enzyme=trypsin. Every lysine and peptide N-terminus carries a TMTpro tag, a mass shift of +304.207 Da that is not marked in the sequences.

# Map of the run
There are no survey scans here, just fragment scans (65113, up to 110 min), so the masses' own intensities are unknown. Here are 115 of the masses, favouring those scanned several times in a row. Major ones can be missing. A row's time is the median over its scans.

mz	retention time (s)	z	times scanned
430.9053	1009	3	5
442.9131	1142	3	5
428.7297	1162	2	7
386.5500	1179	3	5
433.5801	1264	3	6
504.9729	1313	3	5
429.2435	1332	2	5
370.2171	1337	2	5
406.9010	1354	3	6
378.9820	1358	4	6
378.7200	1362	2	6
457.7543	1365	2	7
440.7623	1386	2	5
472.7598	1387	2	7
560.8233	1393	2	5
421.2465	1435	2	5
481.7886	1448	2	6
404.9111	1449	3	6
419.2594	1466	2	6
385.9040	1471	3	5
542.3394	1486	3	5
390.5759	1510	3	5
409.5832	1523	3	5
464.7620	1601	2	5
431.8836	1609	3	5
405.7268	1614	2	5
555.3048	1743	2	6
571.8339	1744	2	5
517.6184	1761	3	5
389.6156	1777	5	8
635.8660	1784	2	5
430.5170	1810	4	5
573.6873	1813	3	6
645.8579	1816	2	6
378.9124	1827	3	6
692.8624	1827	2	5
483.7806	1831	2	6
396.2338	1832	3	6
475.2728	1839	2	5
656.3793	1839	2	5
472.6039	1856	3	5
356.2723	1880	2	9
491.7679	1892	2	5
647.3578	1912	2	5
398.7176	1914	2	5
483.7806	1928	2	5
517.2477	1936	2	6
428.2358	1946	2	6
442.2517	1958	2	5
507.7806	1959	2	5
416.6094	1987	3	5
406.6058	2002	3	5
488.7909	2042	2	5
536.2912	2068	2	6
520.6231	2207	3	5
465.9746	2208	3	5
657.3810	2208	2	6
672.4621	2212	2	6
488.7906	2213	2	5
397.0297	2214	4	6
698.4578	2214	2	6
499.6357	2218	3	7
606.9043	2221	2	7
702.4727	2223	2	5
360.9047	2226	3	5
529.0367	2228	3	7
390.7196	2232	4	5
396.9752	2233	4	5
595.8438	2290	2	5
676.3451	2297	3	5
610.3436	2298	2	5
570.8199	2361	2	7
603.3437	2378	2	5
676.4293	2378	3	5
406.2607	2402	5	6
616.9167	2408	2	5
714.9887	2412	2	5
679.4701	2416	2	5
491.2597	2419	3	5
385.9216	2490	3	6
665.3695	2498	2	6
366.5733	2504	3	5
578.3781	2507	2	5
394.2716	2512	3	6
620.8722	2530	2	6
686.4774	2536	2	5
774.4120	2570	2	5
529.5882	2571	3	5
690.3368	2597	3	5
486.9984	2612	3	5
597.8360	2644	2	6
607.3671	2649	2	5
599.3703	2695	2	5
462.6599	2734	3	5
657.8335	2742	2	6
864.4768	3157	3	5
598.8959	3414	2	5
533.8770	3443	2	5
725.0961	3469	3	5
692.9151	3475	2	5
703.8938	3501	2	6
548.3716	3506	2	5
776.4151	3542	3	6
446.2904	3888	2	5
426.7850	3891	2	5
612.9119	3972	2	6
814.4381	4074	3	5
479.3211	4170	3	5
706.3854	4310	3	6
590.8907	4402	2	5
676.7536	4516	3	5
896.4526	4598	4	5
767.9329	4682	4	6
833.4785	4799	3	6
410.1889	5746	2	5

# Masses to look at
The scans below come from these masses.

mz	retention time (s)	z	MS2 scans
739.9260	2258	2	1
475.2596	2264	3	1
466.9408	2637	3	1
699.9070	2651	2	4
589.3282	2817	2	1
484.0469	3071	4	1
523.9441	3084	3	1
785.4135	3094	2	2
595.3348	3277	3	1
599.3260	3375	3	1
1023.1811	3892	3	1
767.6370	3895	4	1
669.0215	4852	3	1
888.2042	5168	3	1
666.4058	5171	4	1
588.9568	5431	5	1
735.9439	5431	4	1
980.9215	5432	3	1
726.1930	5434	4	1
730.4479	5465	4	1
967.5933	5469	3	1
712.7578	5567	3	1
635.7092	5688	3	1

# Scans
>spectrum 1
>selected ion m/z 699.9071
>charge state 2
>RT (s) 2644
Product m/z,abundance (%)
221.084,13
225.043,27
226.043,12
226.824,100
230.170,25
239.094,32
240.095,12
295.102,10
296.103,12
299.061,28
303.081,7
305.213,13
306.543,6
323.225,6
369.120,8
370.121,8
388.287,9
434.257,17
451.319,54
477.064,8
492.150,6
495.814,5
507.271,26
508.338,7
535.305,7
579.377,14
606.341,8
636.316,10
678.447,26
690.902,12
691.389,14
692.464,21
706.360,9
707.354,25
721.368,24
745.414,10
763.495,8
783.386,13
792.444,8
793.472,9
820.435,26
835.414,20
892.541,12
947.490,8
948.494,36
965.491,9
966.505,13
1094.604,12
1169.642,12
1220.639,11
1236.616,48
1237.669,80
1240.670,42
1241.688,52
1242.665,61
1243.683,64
Fragment annotation: 305.213 cleaved tag | 451.319 y1 | 507.271 b2 | 579.377 y2 | 636.316 b3 | 690.902 prec-H2O++ | 691.389 prec-NH3++ | 692.464 y3 | 707.354 b4 | 763.495 y4 | 792.444 a5 | 820.435 b5 | 892.541 y5 | 948.494 b6
Putative IDs:
#1 SDEALQK 60%
#2 anything else 40%

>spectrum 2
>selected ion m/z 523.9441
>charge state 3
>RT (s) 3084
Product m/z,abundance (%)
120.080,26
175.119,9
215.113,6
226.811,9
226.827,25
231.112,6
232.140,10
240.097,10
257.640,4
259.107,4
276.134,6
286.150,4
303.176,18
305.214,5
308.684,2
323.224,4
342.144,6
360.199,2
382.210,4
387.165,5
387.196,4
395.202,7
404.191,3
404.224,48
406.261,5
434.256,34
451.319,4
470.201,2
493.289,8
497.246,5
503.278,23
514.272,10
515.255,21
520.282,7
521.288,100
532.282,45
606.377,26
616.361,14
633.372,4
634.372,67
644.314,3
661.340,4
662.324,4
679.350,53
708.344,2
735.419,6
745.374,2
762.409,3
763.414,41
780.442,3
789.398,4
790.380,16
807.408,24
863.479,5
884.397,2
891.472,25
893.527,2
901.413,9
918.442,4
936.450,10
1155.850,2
Fragment annotation: 120.080 immonium F | 175.119 y1 | 215.113 y2-NH3 | 232.140 y2 | 257.640 y5-H2O++ | 276.134 internal QF | 286.150 y3-NH3 | 303.176 y3 | 305.214 cleaved tag | 387.196 y4-NH3 | 395.202 y7-H2O++ | 404.191 internal QFQ | 404.224 y4 | 406.261 a1 | 434.256 b1 | 493.289 a2 | 503.278 b2-H2O | 514.272 y5-H2O | 515.255 y5-NH3 | 521.288 b2 | 532.282 y5 | 606.377 a3 | 616.361 b3-H2O | 634.372 b3 | 661.340 y6-H2O | 662.324 y6-NH3 | 679.350 y6 | 735.419 a4 | 763.414 b4 | 789.398 y7-H2O | 790.380 y7-NH3 | 807.408 y7 | 863.479 a5 | 891.472 b5 | 918.442 y8-H2O | 936.450 y8
Putative IDs:
#1 ESIEQFQTAGR 99%

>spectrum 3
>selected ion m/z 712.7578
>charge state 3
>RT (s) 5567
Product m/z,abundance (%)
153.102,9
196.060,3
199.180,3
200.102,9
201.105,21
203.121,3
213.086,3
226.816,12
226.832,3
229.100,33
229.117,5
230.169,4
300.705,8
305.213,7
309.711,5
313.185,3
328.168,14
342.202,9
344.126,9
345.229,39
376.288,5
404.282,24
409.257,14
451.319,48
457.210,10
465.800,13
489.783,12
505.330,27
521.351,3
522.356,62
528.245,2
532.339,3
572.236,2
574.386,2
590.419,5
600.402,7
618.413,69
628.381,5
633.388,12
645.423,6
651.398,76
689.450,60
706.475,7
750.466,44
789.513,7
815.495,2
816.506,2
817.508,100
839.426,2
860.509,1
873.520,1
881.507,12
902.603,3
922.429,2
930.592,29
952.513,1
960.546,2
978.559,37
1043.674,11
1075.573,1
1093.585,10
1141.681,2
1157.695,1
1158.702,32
Fragment annotation: 200.102 internal AQ | 201.105 internal PM-CO | 213.086 internal DP | 229.100 internal PM | 229.117 internal LD | 305.213 cleaved tag | 313.185 internal LAQ | 328.168 internal PMV | 342.202 internal LLD | 344.126 internal DPM | 376.288 a1 | 404.282 b1 | 451.319 y1 | 457.210 internal LDPM | 489.783 y6++ | 505.330 b2 | 522.356 y2 | 528.245 internal PMVEA | 590.419 a3 | 600.402 b3-H2O | 618.413 b3 | 633.388 y3-H2O | 651.398 y3 | 689.450 b4 | 750.466 y4 | 789.513 a5 | 817.508 b5 | 881.507 y5 | 902.603 a6 | 930.592 b6 | 960.546 y6-H2O | 978.559 y6 | 1043.674 b7 | 1075.573 y7-H2O | 1093.585 y7 | 1141.681 b8-NH3 | 1158.702 b8
Putative IDs:
#1 VTLAQLLDPMVEAK 99%

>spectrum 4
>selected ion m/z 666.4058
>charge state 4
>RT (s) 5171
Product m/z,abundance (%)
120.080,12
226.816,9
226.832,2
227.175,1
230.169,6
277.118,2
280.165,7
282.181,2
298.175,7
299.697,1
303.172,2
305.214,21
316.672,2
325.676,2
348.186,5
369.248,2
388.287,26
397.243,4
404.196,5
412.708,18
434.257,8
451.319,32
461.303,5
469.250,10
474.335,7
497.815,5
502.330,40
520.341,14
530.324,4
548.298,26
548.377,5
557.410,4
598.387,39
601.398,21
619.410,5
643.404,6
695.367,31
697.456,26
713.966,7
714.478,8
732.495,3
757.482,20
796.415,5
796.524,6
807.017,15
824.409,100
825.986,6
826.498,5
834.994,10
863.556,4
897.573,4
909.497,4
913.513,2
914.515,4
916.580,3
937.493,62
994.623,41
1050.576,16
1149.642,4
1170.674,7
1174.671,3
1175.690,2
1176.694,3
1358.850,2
Fragment annotation: 120.080 immonium F | 227.175 internal LL | 277.118 internal FE | 280.165 internal PTV-H2O | 298.175 internal PTV | 299.697 y2++ | 305.214 cleaved tag | 397.243 internal PTVV | 434.257 b1 | 451.319 y1 | 497.815 y6++ | 502.330 internal SK-H2O | 520.341 internal SK | 548.298 b2 | 598.387 y2 | 601.398 internal VSK-H2O | 619.410 internal VSK | 695.367 b3 | 697.456 y3 | 713.966 y7++ | 732.495 internal LVSK | 757.482 y8++ | 796.415 a4 | 796.524 y4 | 807.017 y9++ | 824.409 b4 | 825.986 b9-H2O++ | 834.994 b9++ | 863.556 y10++ | 897.573 y5 | 909.497 a5 | 937.493 b5 | 994.623 y6 | 1050.576 b6 | 1149.642 b7
Putative IDs:
#1 ENFELLVSKPTVVFK 99%

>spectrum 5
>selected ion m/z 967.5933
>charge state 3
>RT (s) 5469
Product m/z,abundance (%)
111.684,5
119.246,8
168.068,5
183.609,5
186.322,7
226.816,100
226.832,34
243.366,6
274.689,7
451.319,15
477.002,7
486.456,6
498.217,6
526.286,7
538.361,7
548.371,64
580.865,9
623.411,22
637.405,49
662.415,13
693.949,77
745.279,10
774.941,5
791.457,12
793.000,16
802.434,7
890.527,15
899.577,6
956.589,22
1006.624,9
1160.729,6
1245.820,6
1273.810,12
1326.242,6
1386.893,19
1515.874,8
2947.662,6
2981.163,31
Fragment annotation: 274.689 y2++ | 451.319 y1 | 526.286 internal PTVLD | 548.371 y2 | 580.865 b6++ | 637.405 b7++ | 662.415 y3 | 693.949 b8++ | 791.457 y4 | 793.000 b10++ | 890.527 y5 | 956.589 b13++ | 1160.729 b6 | 1245.820 a7 | 1273.810 b7 | 1386.893 b8
Putative IDs:
#1 LKD[Dehydrated]GVGLLPTVLDVVENPK 85%
#2 anything else 15%

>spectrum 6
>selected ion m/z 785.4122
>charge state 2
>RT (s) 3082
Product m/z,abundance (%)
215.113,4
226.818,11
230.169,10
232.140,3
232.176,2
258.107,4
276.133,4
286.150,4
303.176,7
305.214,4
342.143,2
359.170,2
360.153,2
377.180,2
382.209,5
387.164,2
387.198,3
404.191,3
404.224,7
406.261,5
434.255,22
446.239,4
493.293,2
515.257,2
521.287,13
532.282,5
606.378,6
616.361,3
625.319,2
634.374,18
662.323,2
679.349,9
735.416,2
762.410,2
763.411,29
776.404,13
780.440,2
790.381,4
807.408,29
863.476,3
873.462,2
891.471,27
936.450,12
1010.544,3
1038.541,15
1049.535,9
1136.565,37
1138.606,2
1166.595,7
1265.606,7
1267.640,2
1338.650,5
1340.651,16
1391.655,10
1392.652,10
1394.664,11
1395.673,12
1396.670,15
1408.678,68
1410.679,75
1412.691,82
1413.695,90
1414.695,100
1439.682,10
Same neutral mass as scan 2, at another charge and at about the same time. Shared peaks include that scan's b5, y2, y3, y4, y5, y6, y7 and y8.
Fragment annotation: 215.113 y2-NH3 | 232.140 y2 | 286.150 y3-NH3 | 303.176 y3 | 305.214 cleaved tag | 359.170 internal FQT-H2O | 377.180 internal FQT | 387.198 y4-NH3 | 404.191 internal QFQ | 404.224 y4 | 406.261 a1 | 434.255 b1 | 493.293 a2 | 515.257 y5-NH3 | 521.287 b2 | 532.282 y5 | 606.378 a3 | 616.361 b3-H2O | 634.374 b3 | 662.323 y6-NH3 | 679.349 y6 | 735.416 a4 | 763.411 b4 | 776.404 prec-H2O++ | 790.381 y7-NH3 | 807.408 y7 | 863.476 a5 | 873.462 b5-H2O | 891.471 b5 | 936.450 y8 | 1010.544 a6 | 1038.541 b6 | 1049.535 y9 | 1136.565 y10 | 1138.606 a7 | 1166.595 b7 | 1267.640 b8
Putative IDs:
#1 ESIEQFQTAGR 99%

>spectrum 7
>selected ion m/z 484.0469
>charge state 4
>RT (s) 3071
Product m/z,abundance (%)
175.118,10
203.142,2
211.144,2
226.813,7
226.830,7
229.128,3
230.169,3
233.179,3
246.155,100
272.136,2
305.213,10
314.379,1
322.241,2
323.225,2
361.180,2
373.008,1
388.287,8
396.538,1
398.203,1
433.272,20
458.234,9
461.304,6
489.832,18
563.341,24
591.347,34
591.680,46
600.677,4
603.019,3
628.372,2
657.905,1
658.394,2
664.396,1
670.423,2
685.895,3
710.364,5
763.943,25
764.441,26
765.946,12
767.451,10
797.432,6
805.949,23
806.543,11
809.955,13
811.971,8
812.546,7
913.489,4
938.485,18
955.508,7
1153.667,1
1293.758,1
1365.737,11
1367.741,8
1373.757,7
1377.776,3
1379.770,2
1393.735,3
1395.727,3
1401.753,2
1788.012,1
Fragment annotation: 175.118 y1 | 229.128 y2-NH3 | 246.155 y2 | 305.213 cleaved tag | 361.180 y3 | 433.272 b1 | 458.234 y4 | 489.832 b3++ | 563.341 b9+++ | 685.895 y9-NH3++ | 710.364 internal PLMRPD | 938.485 y8-NH3 | 955.508 y8
Putative IDs:
#1 QIKPLMRPDAR 99%

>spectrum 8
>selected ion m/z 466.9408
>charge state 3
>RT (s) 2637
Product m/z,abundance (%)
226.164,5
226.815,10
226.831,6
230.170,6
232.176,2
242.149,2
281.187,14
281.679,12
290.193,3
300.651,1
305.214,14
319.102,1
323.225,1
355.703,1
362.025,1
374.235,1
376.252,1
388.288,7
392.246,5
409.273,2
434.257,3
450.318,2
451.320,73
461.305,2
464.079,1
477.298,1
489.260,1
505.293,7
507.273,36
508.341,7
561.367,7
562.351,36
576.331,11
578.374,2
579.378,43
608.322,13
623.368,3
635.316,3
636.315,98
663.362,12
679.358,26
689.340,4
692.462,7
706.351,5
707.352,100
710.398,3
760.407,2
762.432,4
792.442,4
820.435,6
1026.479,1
Fragment annotation: 226.164 y1++ | 242.149 internal LQ | 281.679 y2-NH3++ | 290.193 y2++ | 305.214 cleaved tag | 392.246 b1 | 451.320 y1 | 489.260 b2-H2O | 507.273 b2 | 561.367 y2-H2O | 562.351 y2-NH3 | 579.378 y2 | 608.322 a3 | 636.315 b3 | 679.358 a4 | 689.340 b4-H2O | 692.462 y3 | 707.352 b4 | 792.442 a5 | 820.435 b5
Putative IDs:
#1 SDEALQK 90%

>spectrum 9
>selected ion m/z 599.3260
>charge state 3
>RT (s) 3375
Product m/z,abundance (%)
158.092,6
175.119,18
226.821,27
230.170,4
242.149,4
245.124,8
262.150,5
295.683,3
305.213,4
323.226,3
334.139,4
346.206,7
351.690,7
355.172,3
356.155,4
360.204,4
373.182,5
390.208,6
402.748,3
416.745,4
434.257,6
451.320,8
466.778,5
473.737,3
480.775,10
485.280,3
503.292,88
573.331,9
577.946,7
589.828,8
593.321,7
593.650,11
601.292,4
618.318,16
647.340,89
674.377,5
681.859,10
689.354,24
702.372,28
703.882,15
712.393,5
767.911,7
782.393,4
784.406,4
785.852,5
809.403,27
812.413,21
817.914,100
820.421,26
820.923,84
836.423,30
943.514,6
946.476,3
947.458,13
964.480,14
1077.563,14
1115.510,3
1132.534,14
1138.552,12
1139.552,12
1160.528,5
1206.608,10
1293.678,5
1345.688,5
Fragment annotation: 158.092 y1-NH3 | 175.119 y1 | 242.149 internal LQ | 245.124 y2-NH3 | 262.150 y2 | 295.683 b2++ | 305.213 cleaved tag | 334.139 internal FAD | 351.690 b3-NH3++ | 360.204 b3++ | 373.182 y3-NH3 | 390.208 y3 | 416.745 b4++ | 434.257 b1 | 473.737 y8-H2O++ | 480.775 b5++ | 485.280 y4-H2O | 503.292 y4 | 573.331 b2-NH3 | 589.828 b7++ | 593.321 prec-H2O+++ | 593.650 prec-NH3+++ | 601.292 y5-NH3 | 618.318 y5 | 647.340 b8++ | 681.859 y11++ | 689.354 y6 | 702.372 b3-NH3 | 703.882 b9++ | 767.911 b10++ | 836.423 y7 | 943.514 b5-NH3 | 946.476 y8-H2O | 947.458 y8-NH3 | 964.480 y8 | 1077.563 y9 | 1206.608 y10 | 1293.678 b8 | 1345.688 y11-NH3
Putative IDs:
#1 ERELQFADLQSR 99%

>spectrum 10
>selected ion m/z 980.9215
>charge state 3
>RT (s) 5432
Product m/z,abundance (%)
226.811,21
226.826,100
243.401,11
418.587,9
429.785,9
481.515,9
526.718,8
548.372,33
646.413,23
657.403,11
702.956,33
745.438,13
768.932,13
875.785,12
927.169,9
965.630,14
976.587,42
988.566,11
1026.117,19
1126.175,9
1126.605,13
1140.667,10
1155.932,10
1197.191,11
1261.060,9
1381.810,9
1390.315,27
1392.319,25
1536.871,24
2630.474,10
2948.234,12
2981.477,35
Fragment annotation: 548.372 y2 | 646.413 b7++ | 702.956 b8++ | 768.932 y11++ | 965.630 b3 | 976.587 b13++ | 988.566 y16++ | 1026.117 b14++ | 1126.605 y7 | 1197.191 b17++ | 1536.871 y11
Putative IDs:
#1 LKDGVGLLPTVLDVVENPK with a sodium ion in place of a proton (+21.982 Da) (unlocalised) 40%
#2 anything else 60%

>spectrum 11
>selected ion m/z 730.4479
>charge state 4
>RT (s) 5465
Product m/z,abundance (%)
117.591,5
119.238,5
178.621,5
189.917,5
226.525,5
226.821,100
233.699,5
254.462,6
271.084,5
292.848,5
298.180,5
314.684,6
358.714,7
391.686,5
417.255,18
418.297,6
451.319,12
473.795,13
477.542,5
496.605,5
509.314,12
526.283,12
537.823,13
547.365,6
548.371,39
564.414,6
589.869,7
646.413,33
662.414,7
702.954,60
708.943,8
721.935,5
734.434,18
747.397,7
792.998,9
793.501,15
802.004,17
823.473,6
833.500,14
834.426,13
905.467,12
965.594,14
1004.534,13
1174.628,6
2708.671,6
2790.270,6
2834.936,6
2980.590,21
Against scan 5, this peptide measures about 18.00 Da heavier. Shared peaks include that scan's y1, y2 and y3. Shifted by that mass, divided by the ion's charge: that scan's b6++ to 589.869, b7++ to 646.413, b8++ to 702.954, b10++ to 802.004, b13++ to 965.594.
Fragment annotation: 418.297 b1 | 451.319 y1 | 526.283 internal PTVLD | 548.371 y2 | 589.869 b6++ | 646.413 b7++ | 662.414 y3 | 702.954 b8++ | 792.998 b10-H2O++ | 793.501 b10-H2O++ 13C | 802.004 b10++ | 965.594 b13++
Putative IDs:
#1 LKDGVGLLPTVLDVVENPK 99%

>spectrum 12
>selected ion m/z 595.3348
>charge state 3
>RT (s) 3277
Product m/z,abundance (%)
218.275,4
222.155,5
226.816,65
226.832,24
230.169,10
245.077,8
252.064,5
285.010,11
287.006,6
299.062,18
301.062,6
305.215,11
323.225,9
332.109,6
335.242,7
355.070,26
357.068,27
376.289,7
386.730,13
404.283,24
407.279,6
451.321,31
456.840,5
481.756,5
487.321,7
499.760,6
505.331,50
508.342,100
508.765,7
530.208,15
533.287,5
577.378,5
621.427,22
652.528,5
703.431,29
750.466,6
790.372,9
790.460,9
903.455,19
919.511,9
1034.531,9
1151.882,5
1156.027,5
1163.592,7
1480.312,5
Fragment annotation: 245.077 internal ED | 305.215 cleaved tag | 332.109 internal SED | 376.289 a1 | 404.283 b1 | 451.321 y1 | 487.321 b2-H2O | 505.331 b2 | 508.342 y2 | 530.208 internal PTSED | 621.427 y3 | 703.431 b4 | 750.466 y4 | 790.460 b5 | 919.511 b6 | 1034.531 b7 | 1163.592 b8
Putative IDs:
#1 VTPTSEDELGK 99%

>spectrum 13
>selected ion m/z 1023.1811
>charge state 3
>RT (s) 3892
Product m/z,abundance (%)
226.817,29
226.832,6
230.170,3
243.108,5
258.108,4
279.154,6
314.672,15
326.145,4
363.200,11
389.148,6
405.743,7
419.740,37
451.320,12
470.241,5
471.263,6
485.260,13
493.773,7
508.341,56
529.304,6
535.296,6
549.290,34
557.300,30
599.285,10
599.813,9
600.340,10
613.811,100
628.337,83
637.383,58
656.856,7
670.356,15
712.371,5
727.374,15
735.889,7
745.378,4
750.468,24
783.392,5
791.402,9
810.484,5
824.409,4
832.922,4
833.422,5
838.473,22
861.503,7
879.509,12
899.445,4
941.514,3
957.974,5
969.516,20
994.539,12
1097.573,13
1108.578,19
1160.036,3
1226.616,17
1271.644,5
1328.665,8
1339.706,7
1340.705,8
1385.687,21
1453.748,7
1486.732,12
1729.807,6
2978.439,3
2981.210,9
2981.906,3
Fragment annotation: 243.108 internal NQ | 258.108 internal QE | 279.154 b2++ | 314.672 b3++ | 363.200 b4++ | 389.148 internal MQE | 419.740 b5++ | 451.320 y1 | 470.241 internal PLMQ | 485.260 b6++ | 508.341 y2 | 529.304 a2 | 549.290 b7++ | 557.300 b2 | 599.285 internal PLMQE | 600.340 a3 | 613.811 b8++ | 628.337 b3 | 637.383 y3 | 670.356 b9++ | 712.371 internal PLMQEI | 727.374 b10++ | 750.468 y4 | 791.402 b11++ | 810.484 a5 | 832.922 b12-H2O++ | 833.422 b12-NH3++ | 838.473 b5 | 861.503 y5-H2O | 879.509 y5 | 941.514 a6 | 969.516 b6 | 994.539 y6 | 1097.573 b7 | 1108.578 y7 | 1226.616 b8 | 1271.644 y8 | 1328.665 y9 | 1339.706 b9 | 1340.705 b9 13C | 1385.687 y10 | 1453.748 b10 | 1486.732 y11
Putative IDs:
#1 DHAPLMQEINQTGGYNDEIEGK 99%

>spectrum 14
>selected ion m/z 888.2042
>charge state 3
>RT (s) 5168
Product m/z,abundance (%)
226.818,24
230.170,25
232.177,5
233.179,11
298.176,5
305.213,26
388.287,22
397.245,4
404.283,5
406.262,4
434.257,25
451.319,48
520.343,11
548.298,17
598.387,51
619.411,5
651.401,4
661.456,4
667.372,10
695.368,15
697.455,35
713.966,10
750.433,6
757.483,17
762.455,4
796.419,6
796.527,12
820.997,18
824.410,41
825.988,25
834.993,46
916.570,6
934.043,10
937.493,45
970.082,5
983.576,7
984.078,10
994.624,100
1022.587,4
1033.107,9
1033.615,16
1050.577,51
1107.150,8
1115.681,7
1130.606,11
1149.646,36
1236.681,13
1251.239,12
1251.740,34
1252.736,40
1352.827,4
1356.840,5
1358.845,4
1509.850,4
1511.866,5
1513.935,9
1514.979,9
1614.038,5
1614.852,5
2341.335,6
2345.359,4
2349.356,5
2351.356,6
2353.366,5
The same neutral mass as scan 4, at another charge and at about the same time. Recurring here: that scan's b9++, y1, y2, y3, y4, y6, y7++ and y8++.
Fragment annotation: 298.176 internal PTV | 305.213 cleaved tag | 397.245 internal PTVV | 406.262 a1 | 434.257 b1 | 451.319 y1 | 520.343 internal SK | 548.298 b2 | 598.387 y2 | 619.411 internal VSK | 667.372 a3 | 695.368 b3 | 697.455 y3 | 713.966 y7++ | 757.483 y8++ | 796.419 a4 | 796.527 y4 | 824.410 b4 | 825.988 b9-H2O++ | 834.993 b9++ | 934.043 b11++ | 937.493 b5 | 983.576 b12++ | 984.078 b12++ 13C | 994.624 y6 | 1022.587 a6 | 1033.107 b13++ | 1033.615 b13++ 13C | 1050.577 b6 | 1149.646 b7 | 1236.681 b8
Putative IDs:
#1 ENFELLVSKPTVVFK 99%

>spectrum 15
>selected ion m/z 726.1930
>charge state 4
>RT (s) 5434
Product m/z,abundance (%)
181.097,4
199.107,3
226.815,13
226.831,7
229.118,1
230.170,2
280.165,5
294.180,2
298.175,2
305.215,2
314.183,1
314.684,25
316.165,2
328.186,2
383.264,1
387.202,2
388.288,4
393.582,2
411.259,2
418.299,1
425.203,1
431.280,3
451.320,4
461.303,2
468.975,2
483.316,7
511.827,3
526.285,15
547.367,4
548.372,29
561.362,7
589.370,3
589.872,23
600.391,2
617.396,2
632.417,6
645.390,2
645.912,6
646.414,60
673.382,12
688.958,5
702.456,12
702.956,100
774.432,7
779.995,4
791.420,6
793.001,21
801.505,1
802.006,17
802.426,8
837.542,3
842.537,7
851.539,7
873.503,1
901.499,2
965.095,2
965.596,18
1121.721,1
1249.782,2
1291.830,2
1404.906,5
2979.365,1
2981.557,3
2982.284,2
Compared with scan 11, this peptide measures about 17.02 Da lighter. Recurring here: scan 11's b1, b6++, b7++, b8++, b10++, b13++, y1 and y2. Moved by the same mass: scan 11's y3 to 645.390.
Fragment annotation: 181.097 internal PT-H2O | 199.107 internal PT | 229.118 internal LD | 280.165 internal PTV-H2O | 298.175 internal PTV | 305.215 cleaved tag | 314.684 y3-NH3++ | 328.186 internal VLD | 383.264 internal VGLL | 411.259 internal LPTV | 418.299 b1 | 425.203 internal VVEN[Ammonia-loss] | 451.320 y1 | 483.316 b3++ | 511.827 b4++ | 526.285 internal PTVLD | 548.372 y2 | 561.362 b5++ | 589.872 b6++ | 645.390 y3 | 646.414 b7++ | 702.956 b8++ | 774.432 y4 | 793.001 b10-H2O++ | 802.006 b10++ | 842.537 b11-H2O++ | 851.539 b11++ | 873.503 y5 | 965.596 b13++ | 1121.721 b5 | 1291.830 b7 | 1404.906 b8
Putative IDs:
#1 LKDGVGLLPTVLDVVEN[Ammonia-loss]PK 75%
#2 anything else 25%

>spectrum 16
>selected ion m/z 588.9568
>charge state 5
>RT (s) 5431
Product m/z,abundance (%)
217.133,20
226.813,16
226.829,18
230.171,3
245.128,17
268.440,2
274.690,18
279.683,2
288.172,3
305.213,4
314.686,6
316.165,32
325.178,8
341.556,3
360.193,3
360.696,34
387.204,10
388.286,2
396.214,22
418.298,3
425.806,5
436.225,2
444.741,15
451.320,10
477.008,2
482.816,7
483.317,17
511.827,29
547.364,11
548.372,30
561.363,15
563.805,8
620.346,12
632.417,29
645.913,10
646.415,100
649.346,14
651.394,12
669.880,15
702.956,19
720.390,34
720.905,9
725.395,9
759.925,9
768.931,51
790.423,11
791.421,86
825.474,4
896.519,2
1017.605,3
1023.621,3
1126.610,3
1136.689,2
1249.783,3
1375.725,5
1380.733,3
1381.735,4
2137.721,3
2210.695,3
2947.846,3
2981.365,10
Compared with scan 11, this peptide measures about 21.99 Da heavier. Recurring here: that scan's b1, b7++, b8++, y1 and y2.
Fragment annotation: 274.690 y2++ | 305.213 cleaved tag | 418.298 b1 | 425.806 b2++ | 451.320 y1 | 483.317 b3++ | 511.827 b4++ | 548.372 y2 | 561.363 b5++ | 563.805 y7++ | 620.346 y8++ | 646.415 b7++ | 669.880 y9++ | 702.956 b8++ | 759.925 y11-H2O++ | 768.931 y11++ | 825.474 y12++ | 1017.605 b14-NH3++ | 1126.610 y7
Putative IDs:
#1 LKDGVGLLPTVLDVVENPK + a sodium ion in place of a proton (+21.982 Da) (site open) 90%

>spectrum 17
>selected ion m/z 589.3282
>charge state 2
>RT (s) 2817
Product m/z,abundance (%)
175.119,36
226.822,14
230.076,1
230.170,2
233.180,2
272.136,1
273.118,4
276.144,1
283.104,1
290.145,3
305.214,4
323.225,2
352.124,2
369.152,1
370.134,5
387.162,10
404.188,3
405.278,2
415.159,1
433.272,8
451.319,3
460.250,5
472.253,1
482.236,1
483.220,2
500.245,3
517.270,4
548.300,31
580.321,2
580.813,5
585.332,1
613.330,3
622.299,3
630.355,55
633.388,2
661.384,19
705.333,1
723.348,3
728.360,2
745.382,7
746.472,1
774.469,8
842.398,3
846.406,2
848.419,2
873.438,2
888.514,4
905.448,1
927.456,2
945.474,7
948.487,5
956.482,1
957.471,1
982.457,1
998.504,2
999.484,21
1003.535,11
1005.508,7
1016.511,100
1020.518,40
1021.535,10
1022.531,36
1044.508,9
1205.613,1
Fragment annotation: 175.119 y1 | 230.076 internal ND | 272.136 y2-H2O | 273.118 y2-NH3 | 290.145 y2 | 305.214 cleaved tag | 387.162 y3-NH3 | 404.188 y3 | 405.278 a1 | 433.272 b1 | 500.245 y4-NH3 | 517.270 y4 | 548.300 b2 | 580.321 prec-H2O++ | 580.813 prec-NH3++ | 613.330 y5-NH3 | 630.355 y5 | 633.388 a3 | 661.384 b3 | 728.360 y6-NH3 | 745.382 y6 | 746.472 a4 | 774.469 b4 | 888.514 b5 | 1003.535 b6
Putative IDs:
#1 QDLLNDR 99%

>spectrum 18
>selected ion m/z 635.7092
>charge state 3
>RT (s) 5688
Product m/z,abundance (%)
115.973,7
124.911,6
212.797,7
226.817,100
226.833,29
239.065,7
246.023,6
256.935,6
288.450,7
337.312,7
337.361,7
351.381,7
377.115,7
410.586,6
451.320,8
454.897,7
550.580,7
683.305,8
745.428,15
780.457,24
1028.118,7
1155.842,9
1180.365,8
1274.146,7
Fragment annotation: no assignments
Putative IDs: unassigned

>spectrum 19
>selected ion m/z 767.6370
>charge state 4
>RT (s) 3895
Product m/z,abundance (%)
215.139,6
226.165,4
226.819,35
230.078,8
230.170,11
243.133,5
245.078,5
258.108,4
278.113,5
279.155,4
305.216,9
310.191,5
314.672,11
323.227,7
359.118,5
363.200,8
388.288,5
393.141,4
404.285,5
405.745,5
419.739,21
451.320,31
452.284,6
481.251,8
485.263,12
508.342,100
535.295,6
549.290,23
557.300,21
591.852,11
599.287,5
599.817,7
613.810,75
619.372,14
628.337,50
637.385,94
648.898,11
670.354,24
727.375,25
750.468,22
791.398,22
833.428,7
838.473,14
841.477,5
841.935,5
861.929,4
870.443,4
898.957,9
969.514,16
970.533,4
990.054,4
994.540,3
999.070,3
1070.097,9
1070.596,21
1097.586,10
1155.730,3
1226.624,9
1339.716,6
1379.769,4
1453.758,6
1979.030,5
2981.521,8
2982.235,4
The same neutral mass as scan 13, at another charge and at about the same time. Recurring here: that scan's b10, b10++, b11++, y1, y2, y3, y4 and y6.
Fragment annotation: 215.139 internal EI-CO | 226.165 y1++ | 230.078 internal ND | 243.133 internal EI | 245.078 internal DE | 258.108 internal QE | 278.113 internal YN | 279.155 b2++ | 305.216 cleaved tag | 310.191 y3-H2O++ | 314.672 b3++ | 359.118 internal NDE | 363.200 b4++ | 393.141 internal YND | 419.739 b5++ | 451.320 y1 | 485.263 b6++ | 508.342 y2 | 549.290 b7++ | 557.300 b2 | 599.287 internal PLMQE | 613.810 b8++ | 619.372 y3-H2O | 628.337 b3 | 637.385 y3 | 670.354 b9++ | 727.375 b10++ | 750.468 y4 | 791.398 b11++ | 833.428 b12-NH3++ | 838.473 b5 | 841.935 b12++ | 861.929 b13-NH3++ | 870.443 b13++ | 898.957 b14++ | 969.514 b6 | 994.540 y6 | 1097.586 b7 | 1226.624 b8 | 1339.716 b9 | 1453.758 b10
Putative IDs:
#1 DHAPLMQEINQTGGYNDEIEGK 99%

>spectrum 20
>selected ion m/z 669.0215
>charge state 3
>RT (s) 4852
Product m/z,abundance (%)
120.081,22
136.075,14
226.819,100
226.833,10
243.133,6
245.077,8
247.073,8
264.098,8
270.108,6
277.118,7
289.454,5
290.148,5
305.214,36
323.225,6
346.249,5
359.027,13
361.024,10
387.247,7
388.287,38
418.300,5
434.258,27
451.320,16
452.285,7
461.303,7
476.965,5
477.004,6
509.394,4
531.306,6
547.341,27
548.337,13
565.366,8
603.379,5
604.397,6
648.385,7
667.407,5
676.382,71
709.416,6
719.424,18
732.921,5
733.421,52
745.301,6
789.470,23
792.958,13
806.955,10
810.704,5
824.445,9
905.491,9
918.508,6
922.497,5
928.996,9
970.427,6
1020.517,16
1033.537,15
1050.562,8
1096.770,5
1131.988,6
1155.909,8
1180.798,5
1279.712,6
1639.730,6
Fragment annotation: 120.081 immonium F | 247.073 y2-NH3 | 264.098 y2 | 305.214 cleaved tag | 434.258 b1 | 547.341 b2 | 648.385 a3 | 676.382 b3 | 709.416 internal KFE | 733.421 b7++ | 789.470 b4 | 806.955 b8++ | 824.445 internal EDKF | 918.508 b5 | 1033.537 b6
Putative IDs:
#1 EIELEDKFENM 99%

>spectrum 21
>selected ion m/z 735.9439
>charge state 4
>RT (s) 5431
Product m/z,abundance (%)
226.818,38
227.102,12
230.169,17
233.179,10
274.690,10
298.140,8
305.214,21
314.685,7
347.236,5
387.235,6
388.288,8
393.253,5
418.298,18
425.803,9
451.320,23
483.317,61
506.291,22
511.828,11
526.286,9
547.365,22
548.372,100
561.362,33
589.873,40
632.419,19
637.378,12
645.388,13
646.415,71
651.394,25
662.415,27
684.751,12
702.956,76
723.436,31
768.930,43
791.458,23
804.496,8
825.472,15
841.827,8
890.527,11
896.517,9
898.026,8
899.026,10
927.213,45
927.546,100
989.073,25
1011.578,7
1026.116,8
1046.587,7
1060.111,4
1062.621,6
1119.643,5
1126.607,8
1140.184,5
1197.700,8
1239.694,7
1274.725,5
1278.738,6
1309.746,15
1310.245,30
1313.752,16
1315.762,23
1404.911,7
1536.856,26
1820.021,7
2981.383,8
The same neutral mass and time as scan 16, whose b5++, b7++, b8++, y2, y2++, y7, y11++ and y12++ recur. So this is probably the same peptide, although on its own this scan gives no match.
Fragment annotation: no assignments
Putative IDs: unassigned

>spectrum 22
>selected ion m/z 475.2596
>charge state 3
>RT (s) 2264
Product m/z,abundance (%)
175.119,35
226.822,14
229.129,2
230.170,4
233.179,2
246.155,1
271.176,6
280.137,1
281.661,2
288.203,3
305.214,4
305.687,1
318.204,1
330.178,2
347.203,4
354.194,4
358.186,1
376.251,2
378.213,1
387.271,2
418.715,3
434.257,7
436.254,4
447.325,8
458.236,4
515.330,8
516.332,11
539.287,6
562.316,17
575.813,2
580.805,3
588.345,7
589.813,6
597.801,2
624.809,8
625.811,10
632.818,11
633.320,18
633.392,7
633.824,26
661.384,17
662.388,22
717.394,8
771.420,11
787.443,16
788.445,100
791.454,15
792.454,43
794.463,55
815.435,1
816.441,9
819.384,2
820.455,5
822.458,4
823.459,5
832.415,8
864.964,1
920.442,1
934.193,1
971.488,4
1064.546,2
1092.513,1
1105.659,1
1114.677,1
Fragment annotation: 175.119 y1 | 229.129 y2-NH3 | 246.155 y2 | 305.214 cleaved tag | 330.178 y3-NH3 | 347.203 y3 | 354.194 b3++ | 418.715 b4++ | 436.254 b1 | 458.236 y4-NH3 | 539.287 b6++ | 580.805 b7-H2O++ | 588.345 y5 | 589.813 b7++ | 717.394 y6 | 832.415 y7 | 971.488 y8-NH3
Putative IDs:
#1 MRDELQTAR 99%

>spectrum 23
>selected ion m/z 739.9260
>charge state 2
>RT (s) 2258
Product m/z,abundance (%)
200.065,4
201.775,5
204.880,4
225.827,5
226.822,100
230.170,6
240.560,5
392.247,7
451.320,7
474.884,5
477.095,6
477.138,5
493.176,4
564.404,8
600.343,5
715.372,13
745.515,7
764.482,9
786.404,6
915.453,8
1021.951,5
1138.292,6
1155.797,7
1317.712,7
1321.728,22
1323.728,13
Fragment annotation: 392.247 b1 | 451.320 y1 | 564.404 y2 | 600.343 b3 | 715.372 b4 | 764.482 y4 | 786.404 b5 | 915.453 b6
Putative IDs:
#1 SHADAELK 99%

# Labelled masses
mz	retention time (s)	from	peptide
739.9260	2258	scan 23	SHADAELK
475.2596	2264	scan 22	MRDELQTAR
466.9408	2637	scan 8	SDEALQK
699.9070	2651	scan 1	SDEALQK (uncertain)
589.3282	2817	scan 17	QDLLNDR
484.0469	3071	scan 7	QIKPLMRPDAR
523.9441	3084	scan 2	ESIEQFQTAGR
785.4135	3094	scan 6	ESIEQFQTAGR
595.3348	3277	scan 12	VTPTSEDELGK
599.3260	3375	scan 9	ERELQFADLQSR
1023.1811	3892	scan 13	DHAPLMQEINQTGGYNDEIEGK
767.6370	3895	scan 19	DHAPLMQEINQTGGYNDEIEGK
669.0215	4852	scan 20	EIELEDKFENM
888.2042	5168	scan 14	ENFELLVSKPTVVFK
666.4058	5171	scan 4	ENFELLVSKPTVVFK
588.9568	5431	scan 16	LKDGVGLLPTVLDVVENPK with a sodium ion in place of a proton (+21.982 Da); the site is not settled
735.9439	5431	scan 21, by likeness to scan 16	LKDGVGLLPTVLDVVENPK plus a sodium ion in place of a proton (+21.982 Da), site not determined
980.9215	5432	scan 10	LKDGVGLLPTVLDVVENPK, carrying a sodium ion in place of a proton (+21.982 Da) at an undetermined site (only a guess)
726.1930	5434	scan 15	LKDGVGLLPTVLDVVEN[Ammonia-loss]PK (uncertain)
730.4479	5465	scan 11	LKDGVGLLPTVLDVVENPK
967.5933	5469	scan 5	LKD[Dehydrated]GVGLLPTVLDVVENPK
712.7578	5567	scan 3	VTLAQLLDPMVEAK
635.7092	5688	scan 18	unassigned